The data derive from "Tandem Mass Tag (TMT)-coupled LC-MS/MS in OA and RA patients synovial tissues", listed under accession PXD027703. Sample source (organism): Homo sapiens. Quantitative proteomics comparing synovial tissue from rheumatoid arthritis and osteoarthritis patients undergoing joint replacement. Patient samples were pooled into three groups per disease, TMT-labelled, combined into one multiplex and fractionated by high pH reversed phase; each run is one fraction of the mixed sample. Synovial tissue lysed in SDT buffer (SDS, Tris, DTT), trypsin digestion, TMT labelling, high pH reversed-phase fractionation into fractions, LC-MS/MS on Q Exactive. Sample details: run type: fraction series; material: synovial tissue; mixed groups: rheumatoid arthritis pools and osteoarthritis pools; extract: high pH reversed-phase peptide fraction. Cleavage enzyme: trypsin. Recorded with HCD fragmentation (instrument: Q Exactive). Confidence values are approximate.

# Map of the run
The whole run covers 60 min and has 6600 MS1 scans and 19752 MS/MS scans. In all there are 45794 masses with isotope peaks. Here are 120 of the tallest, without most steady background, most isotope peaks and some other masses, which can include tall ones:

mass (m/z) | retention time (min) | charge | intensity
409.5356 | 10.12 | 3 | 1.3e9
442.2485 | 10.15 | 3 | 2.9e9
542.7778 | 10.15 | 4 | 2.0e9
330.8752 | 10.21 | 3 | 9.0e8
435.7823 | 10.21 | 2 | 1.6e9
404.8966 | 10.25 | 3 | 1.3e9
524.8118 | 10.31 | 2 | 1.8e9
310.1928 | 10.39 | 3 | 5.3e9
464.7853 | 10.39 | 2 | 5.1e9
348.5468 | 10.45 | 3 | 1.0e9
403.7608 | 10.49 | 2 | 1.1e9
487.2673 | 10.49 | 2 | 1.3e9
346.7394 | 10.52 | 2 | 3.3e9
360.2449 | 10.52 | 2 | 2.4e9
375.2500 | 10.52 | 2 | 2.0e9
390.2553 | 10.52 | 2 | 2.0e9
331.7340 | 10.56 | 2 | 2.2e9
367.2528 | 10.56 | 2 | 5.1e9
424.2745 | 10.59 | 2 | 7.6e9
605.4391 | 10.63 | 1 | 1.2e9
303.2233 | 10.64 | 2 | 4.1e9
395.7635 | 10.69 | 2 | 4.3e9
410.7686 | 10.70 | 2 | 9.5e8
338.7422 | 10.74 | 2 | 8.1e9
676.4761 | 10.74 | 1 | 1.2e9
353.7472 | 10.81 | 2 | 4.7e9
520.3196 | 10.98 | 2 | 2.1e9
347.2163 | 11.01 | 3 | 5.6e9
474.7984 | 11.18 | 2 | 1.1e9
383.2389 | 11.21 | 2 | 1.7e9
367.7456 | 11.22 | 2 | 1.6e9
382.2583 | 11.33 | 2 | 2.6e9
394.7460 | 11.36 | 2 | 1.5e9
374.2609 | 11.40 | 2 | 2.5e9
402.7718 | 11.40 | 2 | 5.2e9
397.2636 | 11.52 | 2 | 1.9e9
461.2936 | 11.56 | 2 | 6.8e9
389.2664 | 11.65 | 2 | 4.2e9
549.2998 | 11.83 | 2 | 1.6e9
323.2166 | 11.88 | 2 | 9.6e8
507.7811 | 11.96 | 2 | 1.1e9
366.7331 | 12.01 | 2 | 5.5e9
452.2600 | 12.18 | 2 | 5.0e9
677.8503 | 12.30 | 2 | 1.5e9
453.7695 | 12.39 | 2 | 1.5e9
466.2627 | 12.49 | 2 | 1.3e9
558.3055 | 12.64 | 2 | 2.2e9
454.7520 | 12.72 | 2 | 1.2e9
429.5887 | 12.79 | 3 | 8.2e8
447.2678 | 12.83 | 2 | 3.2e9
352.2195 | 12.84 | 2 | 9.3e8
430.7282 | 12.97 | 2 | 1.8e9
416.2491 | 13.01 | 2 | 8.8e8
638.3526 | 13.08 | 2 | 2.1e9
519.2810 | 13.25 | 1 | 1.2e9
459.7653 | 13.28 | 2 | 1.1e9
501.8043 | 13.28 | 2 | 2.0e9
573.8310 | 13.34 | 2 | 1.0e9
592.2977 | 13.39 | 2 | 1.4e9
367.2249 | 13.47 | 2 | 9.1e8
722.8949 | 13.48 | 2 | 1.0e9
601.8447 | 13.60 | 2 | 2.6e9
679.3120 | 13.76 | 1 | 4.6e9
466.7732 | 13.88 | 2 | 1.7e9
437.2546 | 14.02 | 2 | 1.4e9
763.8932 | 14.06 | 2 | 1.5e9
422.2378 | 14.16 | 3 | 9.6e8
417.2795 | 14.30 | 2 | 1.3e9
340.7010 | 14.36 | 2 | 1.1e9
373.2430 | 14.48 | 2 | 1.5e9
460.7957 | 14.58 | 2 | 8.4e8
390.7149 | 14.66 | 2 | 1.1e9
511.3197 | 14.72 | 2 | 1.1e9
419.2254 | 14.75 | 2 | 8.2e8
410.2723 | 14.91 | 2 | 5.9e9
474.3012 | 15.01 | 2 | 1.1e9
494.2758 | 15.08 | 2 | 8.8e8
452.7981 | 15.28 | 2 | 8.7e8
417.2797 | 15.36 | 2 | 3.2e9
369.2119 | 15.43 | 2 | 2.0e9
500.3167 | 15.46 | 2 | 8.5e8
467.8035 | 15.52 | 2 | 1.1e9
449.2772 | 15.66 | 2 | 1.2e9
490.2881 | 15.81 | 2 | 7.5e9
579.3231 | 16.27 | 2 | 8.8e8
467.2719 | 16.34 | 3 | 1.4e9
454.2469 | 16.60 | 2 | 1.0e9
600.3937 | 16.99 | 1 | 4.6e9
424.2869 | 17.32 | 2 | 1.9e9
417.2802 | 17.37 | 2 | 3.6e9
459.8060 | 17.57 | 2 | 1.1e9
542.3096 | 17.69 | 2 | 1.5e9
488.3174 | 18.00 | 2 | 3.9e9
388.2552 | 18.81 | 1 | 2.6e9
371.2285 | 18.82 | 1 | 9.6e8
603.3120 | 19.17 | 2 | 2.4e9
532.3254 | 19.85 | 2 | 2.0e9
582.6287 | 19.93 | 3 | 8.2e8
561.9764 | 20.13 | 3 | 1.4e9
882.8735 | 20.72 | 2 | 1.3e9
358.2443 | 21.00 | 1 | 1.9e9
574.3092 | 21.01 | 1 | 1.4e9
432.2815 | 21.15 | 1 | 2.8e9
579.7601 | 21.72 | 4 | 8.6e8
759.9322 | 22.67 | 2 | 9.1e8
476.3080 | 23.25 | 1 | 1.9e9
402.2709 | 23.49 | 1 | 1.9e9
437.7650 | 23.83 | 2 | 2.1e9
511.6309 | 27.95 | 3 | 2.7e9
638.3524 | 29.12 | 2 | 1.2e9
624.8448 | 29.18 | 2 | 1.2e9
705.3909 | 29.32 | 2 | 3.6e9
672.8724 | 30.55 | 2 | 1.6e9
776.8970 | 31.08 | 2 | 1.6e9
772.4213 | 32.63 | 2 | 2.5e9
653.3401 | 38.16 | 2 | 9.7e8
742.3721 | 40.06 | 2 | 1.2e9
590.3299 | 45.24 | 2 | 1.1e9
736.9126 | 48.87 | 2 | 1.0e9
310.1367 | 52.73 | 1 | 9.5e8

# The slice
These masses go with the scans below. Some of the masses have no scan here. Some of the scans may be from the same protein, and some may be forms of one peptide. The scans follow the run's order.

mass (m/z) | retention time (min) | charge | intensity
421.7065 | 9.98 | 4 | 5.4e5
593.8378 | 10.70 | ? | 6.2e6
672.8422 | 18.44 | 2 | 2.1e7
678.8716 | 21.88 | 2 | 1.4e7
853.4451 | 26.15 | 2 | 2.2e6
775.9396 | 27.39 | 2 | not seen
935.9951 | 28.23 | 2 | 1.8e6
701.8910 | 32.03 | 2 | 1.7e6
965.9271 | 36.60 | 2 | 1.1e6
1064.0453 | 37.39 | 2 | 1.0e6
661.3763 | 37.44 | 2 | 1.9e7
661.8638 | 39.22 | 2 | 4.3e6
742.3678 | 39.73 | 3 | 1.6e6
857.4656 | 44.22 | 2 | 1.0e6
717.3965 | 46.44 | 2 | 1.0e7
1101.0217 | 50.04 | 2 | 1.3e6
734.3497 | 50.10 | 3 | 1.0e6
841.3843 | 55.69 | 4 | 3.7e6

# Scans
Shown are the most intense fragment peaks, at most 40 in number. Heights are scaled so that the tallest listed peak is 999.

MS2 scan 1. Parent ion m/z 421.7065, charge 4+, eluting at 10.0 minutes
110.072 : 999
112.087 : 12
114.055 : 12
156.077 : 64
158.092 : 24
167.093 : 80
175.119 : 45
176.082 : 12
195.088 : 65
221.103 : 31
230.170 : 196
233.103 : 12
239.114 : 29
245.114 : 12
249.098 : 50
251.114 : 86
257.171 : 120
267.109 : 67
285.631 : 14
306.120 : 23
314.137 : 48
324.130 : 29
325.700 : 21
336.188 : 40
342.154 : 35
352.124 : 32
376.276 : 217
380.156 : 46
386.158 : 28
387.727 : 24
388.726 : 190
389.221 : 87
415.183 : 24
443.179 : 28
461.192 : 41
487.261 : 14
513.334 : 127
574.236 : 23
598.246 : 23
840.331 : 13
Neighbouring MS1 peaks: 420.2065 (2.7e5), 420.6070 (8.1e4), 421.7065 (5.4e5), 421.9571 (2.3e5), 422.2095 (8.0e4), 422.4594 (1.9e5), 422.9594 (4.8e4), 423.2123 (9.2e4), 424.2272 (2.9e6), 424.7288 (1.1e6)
Match: [+42.0106]-AHEHGHEHGHHK[+229.1629]
Confidence: confident, 99%
Protein: NADH dehydrogenase [ubiquinone] 1 beta subcomplex subunit 3 (NDUFB3, O43676)
Peak labels:
H immonium	110.072
y(1)	376.276
tag ion	230.170
y(2)	513.334
y(2)²⁺	257.171
b(2)	251.114
HG-CO internal	167.093
HE internal	267.109
HG internal	195.088
HE-H2O internal	249.098
b(3)	380.156
HEHG internal	461.192
EHG internal	324.130
HE-CO internal	239.114
b(5)	574.236
EHG-H2O internal	306.120
y(3)²⁺	325.700
y(6)²⁺	487.261
b(7)	840.331
b(1)	114.055
b(2)-H2O	233.103

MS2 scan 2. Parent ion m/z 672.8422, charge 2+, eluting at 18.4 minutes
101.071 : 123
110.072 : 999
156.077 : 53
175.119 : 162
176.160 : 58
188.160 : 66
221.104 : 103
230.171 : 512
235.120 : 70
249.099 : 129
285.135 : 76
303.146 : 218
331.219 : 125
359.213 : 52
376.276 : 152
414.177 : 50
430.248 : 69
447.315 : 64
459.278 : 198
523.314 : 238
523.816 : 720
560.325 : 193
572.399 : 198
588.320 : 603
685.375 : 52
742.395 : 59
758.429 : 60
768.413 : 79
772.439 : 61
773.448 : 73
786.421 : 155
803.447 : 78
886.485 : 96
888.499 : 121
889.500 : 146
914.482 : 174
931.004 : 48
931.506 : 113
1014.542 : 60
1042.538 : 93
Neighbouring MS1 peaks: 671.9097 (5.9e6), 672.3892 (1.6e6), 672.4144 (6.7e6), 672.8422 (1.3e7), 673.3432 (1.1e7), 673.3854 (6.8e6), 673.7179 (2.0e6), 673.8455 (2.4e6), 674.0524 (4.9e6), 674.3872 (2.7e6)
Match: no confident match

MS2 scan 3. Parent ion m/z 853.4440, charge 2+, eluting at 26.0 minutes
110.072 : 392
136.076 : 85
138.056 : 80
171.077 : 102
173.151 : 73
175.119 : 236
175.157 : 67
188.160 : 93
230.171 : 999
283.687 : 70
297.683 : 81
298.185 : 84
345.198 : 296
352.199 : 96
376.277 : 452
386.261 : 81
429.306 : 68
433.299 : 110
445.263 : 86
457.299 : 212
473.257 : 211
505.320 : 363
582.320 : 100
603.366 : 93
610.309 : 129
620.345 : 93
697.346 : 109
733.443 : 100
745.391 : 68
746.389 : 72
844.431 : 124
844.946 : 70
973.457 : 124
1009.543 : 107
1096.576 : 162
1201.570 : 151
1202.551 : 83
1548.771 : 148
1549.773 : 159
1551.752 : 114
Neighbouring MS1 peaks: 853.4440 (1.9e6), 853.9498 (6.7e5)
Match: [+229.1629]-DQHSFELDEK[+229.1629]
Confidence: confident, 99%
Protein: Atlastin-3 (ATL3, Q6DD88)
Peak labels:
tag ion	230.171
y(1)	376.277
H immonium	110.072
y(2)	505.320
b(1)	345.198
b(2)	473.257
y(7)	1096.576
b(8)	1201.570
b(6)	973.457
b(4)	697.346
y(6)	1009.543
a(3)	582.320
y(3)	620.345
a(2)	445.263

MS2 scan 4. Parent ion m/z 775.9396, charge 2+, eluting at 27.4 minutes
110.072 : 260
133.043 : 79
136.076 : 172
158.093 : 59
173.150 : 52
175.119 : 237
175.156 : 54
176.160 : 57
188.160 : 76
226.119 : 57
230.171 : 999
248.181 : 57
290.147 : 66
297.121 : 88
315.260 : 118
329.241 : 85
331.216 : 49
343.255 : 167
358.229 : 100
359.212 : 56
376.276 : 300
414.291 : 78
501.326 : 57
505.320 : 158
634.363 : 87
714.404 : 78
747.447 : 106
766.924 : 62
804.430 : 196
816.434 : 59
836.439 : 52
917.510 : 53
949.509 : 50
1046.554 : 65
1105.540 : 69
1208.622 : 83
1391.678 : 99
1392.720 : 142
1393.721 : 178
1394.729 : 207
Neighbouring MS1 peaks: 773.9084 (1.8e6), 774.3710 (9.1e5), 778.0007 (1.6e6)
Match: [+229.1629]-LASTSDIEEK[+229.1629]
Confidence: confident, 99%
Protein: Protein phosphatase 1 regulatory subunit 12A (PPP1R12A, O14974)
Peak labels:
tag ion	230.171
y(1)	376.276
b(6)	804.430
b(1)	343.255
y(2)	505.320
a(1)	315.260
y(4)	747.447
y(3)	634.363
y(9)	1208.622
b(2)	414.291
b(8)	1046.554
p-H2O²⁺	766.924
b(3)	501.326
b(7)	917.510
y(6)	949.509

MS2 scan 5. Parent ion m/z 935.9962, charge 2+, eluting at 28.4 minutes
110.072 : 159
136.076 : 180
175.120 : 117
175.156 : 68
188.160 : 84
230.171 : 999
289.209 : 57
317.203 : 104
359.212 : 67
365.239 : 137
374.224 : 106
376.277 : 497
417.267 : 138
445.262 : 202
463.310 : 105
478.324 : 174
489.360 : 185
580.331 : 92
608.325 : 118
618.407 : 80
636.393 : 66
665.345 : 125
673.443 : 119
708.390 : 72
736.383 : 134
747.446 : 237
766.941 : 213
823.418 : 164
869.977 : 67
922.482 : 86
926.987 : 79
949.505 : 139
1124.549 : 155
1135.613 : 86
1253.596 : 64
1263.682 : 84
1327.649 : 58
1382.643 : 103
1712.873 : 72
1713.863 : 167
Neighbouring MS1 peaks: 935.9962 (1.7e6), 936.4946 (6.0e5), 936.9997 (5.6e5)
Match: [+229.1629]-SGAYGASVSDEELK[+229.1629]
Confidence: confident, 99%
Protein: MICOS complex subunit MIC19 (CHCHD3, Q9NX63)
Peak labels:
tag ion	230.171
y(1)	376.277
y(4)	747.446
b(3)	445.262
y(2)	489.360
Y immonium	136.076
b(7)	823.418
b(10)	1124.549
y(6)	949.505
a(3)	417.267
b(6)	736.383
b(5)	665.345
b(4)	608.325
b(2)	374.224
b(1)	317.203
b(12)	1382.643
a(4)	580.331
b(8)	922.482
y(8)	1135.613
y(3)	618.407
p-H2O²⁺	926.987
a(6)	708.390
b(11)	1253.596
a(1)	289.209

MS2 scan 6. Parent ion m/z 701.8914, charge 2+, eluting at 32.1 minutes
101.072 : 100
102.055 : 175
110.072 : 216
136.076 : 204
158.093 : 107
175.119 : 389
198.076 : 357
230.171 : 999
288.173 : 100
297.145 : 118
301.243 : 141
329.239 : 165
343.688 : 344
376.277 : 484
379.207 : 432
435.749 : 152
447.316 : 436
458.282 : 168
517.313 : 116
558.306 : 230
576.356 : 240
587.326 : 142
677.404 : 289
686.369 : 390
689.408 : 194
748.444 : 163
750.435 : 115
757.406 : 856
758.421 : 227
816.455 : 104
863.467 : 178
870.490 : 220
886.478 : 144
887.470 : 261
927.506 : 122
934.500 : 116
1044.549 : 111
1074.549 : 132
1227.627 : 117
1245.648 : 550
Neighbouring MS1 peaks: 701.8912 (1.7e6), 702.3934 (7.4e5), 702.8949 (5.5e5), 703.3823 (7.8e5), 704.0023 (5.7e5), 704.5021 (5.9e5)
Match: [+229.1629]-VEELGEASALR
Confidence: confident, 99%
Protein: Obscurin (OBSCN, Q5VST9)
Peak labels:
tag ion	230.171
y(1)	175.119
E immonium	102.055
b(2)	458.282
b(1)	329.239
b(6)	886.478
b(3)	587.326
a(1)	301.243
y(10)	1074.549
y(9)-H2O	927.506
y(5)	517.313
b(8)	1044.549
y(1)-NH3	158.093
y(8)	816.455

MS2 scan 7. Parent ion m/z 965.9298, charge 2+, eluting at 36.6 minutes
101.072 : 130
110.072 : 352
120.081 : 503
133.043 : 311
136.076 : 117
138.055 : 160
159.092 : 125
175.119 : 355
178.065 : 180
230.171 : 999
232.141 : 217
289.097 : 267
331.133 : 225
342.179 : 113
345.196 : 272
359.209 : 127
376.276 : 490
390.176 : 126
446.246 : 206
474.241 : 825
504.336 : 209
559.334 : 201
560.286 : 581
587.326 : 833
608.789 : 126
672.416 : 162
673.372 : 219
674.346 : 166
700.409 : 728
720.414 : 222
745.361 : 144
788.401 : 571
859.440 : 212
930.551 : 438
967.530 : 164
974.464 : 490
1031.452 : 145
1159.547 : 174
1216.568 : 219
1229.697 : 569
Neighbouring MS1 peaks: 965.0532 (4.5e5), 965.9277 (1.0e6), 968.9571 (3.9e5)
Match: [+229.1629]-SQDIDADGQGFC[+57.0215]QGGF
Confidence: fairly confident, 90%
Protein: Integrin alpha-V (ITGAV, P06756)
Peak labels:
tag ion	230.171
b(3)	560.286
b(5)	788.401
F immonium	120.081
b(7)	974.464
C(cam) immonium	133.043
b(10)	1216.568
b(4)	673.372
b(6)	859.440
b(9)	1159.547
Q immonium	101.072
y(4)-H2O	390.176

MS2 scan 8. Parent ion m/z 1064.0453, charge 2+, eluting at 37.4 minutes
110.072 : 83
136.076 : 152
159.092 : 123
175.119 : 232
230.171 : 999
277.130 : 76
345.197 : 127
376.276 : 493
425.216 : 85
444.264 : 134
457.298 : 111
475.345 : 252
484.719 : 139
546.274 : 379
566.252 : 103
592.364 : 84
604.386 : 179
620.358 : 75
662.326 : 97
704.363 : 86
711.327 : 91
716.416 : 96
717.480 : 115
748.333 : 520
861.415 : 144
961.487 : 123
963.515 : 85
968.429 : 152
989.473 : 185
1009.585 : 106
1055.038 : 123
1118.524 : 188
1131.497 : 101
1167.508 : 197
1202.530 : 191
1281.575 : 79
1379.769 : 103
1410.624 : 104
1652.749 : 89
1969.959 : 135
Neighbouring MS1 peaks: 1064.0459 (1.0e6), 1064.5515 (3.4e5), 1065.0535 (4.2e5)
Match: [+229.1629]-SNDSDLQEYELEVK[+229.1629]
Confidence: confident, 99%
Protein: Fibronectin type III domain-containing protein 3B (FNDC3B, Q53EP0)
Peak labels:
tag ion	230.171
b(5)	748.333
y(1)	376.276
b(3)	546.274
y(2)	475.345
b(8)	1118.524
b(7)	989.473
y(3)	604.386
Y immonium	136.076
b(6)	861.415
a(7)	961.487
p-H2O²⁺	1055.038
y(4)	717.480
y(6)	1009.585
b(10)	1410.624
y(9)	1379.769
b(12)	1652.749
b(9)	1281.575

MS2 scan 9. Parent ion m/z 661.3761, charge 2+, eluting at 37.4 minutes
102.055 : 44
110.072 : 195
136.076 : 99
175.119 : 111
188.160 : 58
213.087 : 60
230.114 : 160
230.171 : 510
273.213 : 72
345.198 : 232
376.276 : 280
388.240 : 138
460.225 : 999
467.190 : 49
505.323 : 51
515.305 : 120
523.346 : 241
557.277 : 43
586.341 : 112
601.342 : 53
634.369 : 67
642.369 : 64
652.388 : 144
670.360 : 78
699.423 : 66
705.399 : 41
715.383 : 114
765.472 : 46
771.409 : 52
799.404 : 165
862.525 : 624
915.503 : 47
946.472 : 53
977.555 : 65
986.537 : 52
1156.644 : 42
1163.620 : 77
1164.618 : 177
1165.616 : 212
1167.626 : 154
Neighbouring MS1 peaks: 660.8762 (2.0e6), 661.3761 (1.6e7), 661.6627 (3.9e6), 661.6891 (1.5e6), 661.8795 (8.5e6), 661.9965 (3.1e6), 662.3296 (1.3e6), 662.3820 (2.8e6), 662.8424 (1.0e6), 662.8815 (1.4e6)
Match: [+229.1629]-DDPLEFK[+229.1629]
Confidence: confident, 99%
Protein: Integrin alpha-V (ITGAV, P06756)
Peak labels:
b(2)	460.225
y(5)	862.525
tag ion	230.171
y(1)	376.276
y(2)	523.346
b(1)	345.198
b(5)	799.404
y(3)	652.388
b(4)	670.360
y(6)	977.555
a(4)	642.369
DP internal	213.087
b(6)	946.472
a(5)	771.409
y(4)	765.472
E immonium	102.055
b(3)	557.277

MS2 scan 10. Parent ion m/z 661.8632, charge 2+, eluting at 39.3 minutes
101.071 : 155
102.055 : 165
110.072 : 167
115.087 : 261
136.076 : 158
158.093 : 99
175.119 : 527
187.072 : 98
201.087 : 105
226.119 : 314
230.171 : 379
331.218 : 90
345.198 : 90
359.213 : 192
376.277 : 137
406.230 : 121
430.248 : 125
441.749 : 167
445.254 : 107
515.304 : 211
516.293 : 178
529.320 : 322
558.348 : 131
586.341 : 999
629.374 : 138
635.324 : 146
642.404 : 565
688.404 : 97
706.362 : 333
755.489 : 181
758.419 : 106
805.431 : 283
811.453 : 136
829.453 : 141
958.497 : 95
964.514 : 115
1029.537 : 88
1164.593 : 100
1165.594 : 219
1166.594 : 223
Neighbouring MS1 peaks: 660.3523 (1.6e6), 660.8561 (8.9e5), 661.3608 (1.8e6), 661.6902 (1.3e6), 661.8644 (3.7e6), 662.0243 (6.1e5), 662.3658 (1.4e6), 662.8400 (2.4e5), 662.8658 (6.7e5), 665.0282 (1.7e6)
Match: [+229.1629]-EFEAVLTER
Confidence: confident, 99%
Protein: Coiled-coil domain-containing protein 127 (CCDC127, Q96BQ5)
Peak labels:
y(1)	175.119
tag ion	230.171
b(4)	706.362
b(5)	805.431
b(1)	359.213
E immonium	102.055
b(3)	635.324
y(8)	964.514
y(1)-NH3	158.093
y(6)	688.404
a(1)	331.218
Probable co-eluting peptide: [+229.1629]-DLGAPQAAAEAELAAAQR, charge 3, m/z 661.36; its peaks: y(4) 445.254, b(3) 515.304, y(5) 516.293, b(4) 586.341, y(6) 629.374, y(7) 758.419, b(6) 811.453, y(8) 829.453, y(9) 958.497, y(10) 1029.537

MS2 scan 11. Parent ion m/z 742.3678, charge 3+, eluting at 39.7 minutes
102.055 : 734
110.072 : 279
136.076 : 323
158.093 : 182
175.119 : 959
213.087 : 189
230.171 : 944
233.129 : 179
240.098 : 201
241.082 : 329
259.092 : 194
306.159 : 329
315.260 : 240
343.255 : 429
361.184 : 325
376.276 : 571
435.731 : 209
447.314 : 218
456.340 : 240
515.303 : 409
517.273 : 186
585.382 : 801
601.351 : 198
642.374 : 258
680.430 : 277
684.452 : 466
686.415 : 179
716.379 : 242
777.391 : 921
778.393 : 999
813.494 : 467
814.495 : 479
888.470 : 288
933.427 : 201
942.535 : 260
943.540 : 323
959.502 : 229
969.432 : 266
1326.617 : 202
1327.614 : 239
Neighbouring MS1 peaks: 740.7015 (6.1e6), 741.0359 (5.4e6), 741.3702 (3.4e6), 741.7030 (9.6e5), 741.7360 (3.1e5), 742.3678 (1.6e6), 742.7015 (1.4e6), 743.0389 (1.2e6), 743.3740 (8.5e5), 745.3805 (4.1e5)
Match: [+229.1629]-GTGGVDTAAVGSVFDVSN[+0.9840]ADR
Confidence: leaning, 75%
Protein: Creatine kinase M-type (CKM, P06732), if the peptide is right
Peak labels:
y(1)	175.119
tag ion	230.171
y(3)	361.184
b(8)	888.470
b(6)	716.379
b(9)	959.502
b(5)	601.351
y(1)-NH3	158.093

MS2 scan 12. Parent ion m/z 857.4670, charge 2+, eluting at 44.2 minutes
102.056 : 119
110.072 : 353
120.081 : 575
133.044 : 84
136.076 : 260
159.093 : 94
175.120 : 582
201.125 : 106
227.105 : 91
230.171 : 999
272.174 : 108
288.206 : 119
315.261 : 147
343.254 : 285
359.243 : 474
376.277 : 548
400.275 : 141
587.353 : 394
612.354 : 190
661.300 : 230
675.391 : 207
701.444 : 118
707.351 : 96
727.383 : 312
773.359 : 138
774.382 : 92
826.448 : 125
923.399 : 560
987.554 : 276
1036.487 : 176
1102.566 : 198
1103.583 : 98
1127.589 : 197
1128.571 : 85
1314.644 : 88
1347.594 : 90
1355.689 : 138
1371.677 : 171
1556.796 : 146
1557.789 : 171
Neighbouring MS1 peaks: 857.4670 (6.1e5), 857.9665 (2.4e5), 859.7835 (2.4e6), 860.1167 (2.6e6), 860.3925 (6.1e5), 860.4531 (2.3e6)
Match: [+229.1629]-LGPDDVSVDIDAIR
Confidence: confident, 99%
Protein: Ubiquitin-protein ligase E3A (UBE3A, Q05086)
Peak labels:
tag ion	230.171
y(1)	175.120
y(3)	359.243
y(5)	587.353
b(5)	727.383
b(1)	343.254
y(9)	987.554
y(10)	1102.566
b(9)	1127.589
b(4)	612.354
y(13)	1371.677
a(1)	315.261
b(2)	400.275
b(11)	1355.689
b(6)	826.448
y(2)	288.206
y(12)	1314.644

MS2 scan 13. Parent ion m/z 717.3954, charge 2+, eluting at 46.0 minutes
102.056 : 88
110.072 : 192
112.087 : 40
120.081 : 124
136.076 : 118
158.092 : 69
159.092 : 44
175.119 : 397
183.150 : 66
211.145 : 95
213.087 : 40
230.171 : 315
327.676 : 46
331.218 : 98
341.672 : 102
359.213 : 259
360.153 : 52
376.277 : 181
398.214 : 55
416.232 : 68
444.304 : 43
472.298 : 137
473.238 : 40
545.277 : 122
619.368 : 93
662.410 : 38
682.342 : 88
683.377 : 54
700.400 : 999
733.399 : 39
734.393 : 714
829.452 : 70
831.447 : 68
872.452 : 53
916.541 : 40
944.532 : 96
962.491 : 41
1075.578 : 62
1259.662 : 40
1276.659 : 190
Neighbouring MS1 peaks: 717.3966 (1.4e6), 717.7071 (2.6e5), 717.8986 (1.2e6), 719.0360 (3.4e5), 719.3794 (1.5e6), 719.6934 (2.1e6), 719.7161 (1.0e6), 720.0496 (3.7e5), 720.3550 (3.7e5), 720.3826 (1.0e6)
Match: [+229.1629]-ELFDPIISDR
Confidence: confident, 99%
Protein: Creatine kinase M-type (CKM, P06732)
Peak labels:
y(6)	700.400
b(4)	734.393
y(1)	175.119
tag ion	230.171
b(1)	359.213
b(2)	472.298
F immonium	120.081
a(1)	331.218
b(6)	944.532
PI internal	211.145
b(3)	619.368
E immonium	102.056
y(1)-NH3	158.092
b(5)	831.447
PI-CO internal	183.150
y(9)	1075.578
y(6)-NH3	683.377
y(3)-NH3	360.153
a(2)	444.304
y(8)	962.491
y(4)-NH3	473.238
R-NH3 immonium	112.087
DP internal	213.087
a(6)	916.541

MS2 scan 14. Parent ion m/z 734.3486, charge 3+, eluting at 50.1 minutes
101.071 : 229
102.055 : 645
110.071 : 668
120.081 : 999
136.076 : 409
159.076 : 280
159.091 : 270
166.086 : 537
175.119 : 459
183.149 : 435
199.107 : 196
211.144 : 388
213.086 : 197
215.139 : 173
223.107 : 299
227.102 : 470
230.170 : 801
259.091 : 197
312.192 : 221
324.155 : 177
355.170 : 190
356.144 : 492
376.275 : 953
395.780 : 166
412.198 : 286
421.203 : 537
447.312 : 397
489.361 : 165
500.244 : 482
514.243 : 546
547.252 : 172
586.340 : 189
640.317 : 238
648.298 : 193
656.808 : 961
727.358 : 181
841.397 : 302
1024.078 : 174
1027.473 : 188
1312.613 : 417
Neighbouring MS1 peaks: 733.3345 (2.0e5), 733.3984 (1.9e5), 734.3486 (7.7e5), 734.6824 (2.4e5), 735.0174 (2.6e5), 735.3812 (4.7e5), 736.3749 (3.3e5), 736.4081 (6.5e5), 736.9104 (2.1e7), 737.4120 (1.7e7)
Match: [+229.1629]-ESGHSNWLGDPEEPLTGF
Confidence: fairly confident, 90%
Protein: Atlastin-3 (ATL3, Q6DD88)
Peak labels:
F immonium	120.081
b(10)²⁺	656.808
tag ion	230.170
H immonium	110.071
E immonium	102.055
b(7)²⁺	514.243
y(1)	166.086
b(6)²⁺	421.203
PEE internal	356.144
PE internal	227.102
PL-CO internal	183.149
b(10)	1312.613
PL internal	211.144
b(6)	841.397
y(2)	223.107
b(6)-H2O²⁺	412.198
TG internal	159.076
W immonium	159.091
PLT internal	312.192
DP internal	213.086
EE internal	259.091
PE-CO internal	199.107
b(10)-NH3²⁺	648.298
b(7)	1027.473
b(5)	727.358
y(3)	324.155
LT internal	215.139

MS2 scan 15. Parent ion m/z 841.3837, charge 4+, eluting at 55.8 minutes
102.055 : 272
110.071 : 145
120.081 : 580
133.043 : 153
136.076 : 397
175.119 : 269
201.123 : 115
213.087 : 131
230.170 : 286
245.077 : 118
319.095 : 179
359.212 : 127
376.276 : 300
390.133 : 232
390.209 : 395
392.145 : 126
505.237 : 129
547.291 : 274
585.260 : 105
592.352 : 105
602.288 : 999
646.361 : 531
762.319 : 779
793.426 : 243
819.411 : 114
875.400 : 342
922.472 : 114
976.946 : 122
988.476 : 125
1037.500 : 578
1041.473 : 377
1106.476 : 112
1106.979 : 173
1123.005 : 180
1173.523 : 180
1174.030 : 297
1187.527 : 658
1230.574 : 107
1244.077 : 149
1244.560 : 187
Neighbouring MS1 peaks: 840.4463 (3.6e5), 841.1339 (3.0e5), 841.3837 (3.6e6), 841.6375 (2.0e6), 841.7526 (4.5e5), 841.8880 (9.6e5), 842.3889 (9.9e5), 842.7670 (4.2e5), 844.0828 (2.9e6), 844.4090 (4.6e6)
Match: [+229.1629]-ESTVFEDLSDEAERDEYELLC[+57.0215]PDNTR isolated at M+1
Confidence: confident, 99%
Protein: Lactotransferrin (LTF, P02788)
Peak labels:
y(5)	602.288
y(6)	762.319
b(18)²⁺	1187.527
F immonium	120.081
b(7)	1037.500
b(4)	646.361
Y immonium	136.076
y(3)	390.209
b(16)²⁺	1041.473
y(7)	875.400
tag ion	230.170
b(3)	547.291
E immonium	102.055
y(1)	175.119
b(5)	793.426
b(17)²⁺	1123.005
y(18)²⁺ M+1	1106.979
C(cam) immonium	133.043
b(19)²⁺	1244.077
PD internal	213.087
y(4)	505.237
b(1)	359.212
FED internal	392.145
y(8)	988.476
b(15)²⁺	976.946
ED internal	245.077
TV internal	201.123
b(6)	922.472
y(18)²⁺	1106.476
y(5)-NH3	585.260

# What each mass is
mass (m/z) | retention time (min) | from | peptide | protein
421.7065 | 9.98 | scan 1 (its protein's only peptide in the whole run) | [+42.0106]-AHEHGHEHGHHK[+229.1629] | NDUFB3 (rests on one peptide)
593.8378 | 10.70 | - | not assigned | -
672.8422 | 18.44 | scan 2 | not assigned | -
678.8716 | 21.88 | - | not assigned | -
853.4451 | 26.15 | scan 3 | [+229.1629]-DQHSFELDEK[+229.1629] | ATL3
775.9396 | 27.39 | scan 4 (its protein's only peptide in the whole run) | [+229.1629]-LASTSDIEEK[+229.1629] | PPP1R12A (rests on one peptide)
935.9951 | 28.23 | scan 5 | [+229.1629]-SGAYGASVSDEELK[+229.1629] | CHCHD3
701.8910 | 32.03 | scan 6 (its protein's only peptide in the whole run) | [+229.1629]-VEELGEASALR | OBSCN (rests on one peptide)
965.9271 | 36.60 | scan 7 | [+229.1629]-SQDIDADGQGFC[+57.0215]QGGF | ITGAV
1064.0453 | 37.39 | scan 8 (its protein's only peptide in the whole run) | [+229.1629]-SNDSDLQEYELEVK[+229.1629] | FNDC3B (rests on one peptide)
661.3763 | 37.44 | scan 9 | [+229.1629]-DDPLEFK[+229.1629] | ITGAV
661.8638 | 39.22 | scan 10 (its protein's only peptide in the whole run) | [+229.1629]-EFEAVLTER | CCDC127 (rests on one peptide)
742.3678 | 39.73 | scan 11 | [+229.1629]-GTGGVDTAAVGSVFDVSN[+0.9840]ADR (uncertain) | CKM, if the peptide is right
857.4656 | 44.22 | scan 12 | [+229.1629]-LGPDDVSVDIDAIR | UBE3A
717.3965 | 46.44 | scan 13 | [+229.1629]-ELFDPIISDR | CKM
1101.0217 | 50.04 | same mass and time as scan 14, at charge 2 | [+229.1629]-ESGHSNWLGDPEEPLTGF | ATL3
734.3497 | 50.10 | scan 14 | [+229.1629]-ESGHSNWLGDPEEPLTGF | ATL3
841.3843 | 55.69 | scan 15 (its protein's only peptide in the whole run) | [+229.1629]-ESTVFEDLSDEAERDEYELLC[+57.0215]PDNTR isolated at M+1 | LTF (rests on one peptide)

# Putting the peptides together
- Scans 3 and 14: 2 peptides of Atlastin-3 (ATL3, Q6DD88). These scans cover residues 35-44 and 89-106 of its 541 residues.
- Scans 7 and 9: 2 peptides of Integrin alpha-V (ITGAV, P06756). These scans cover residues 113-119 and 174-189 of its 1048 residues.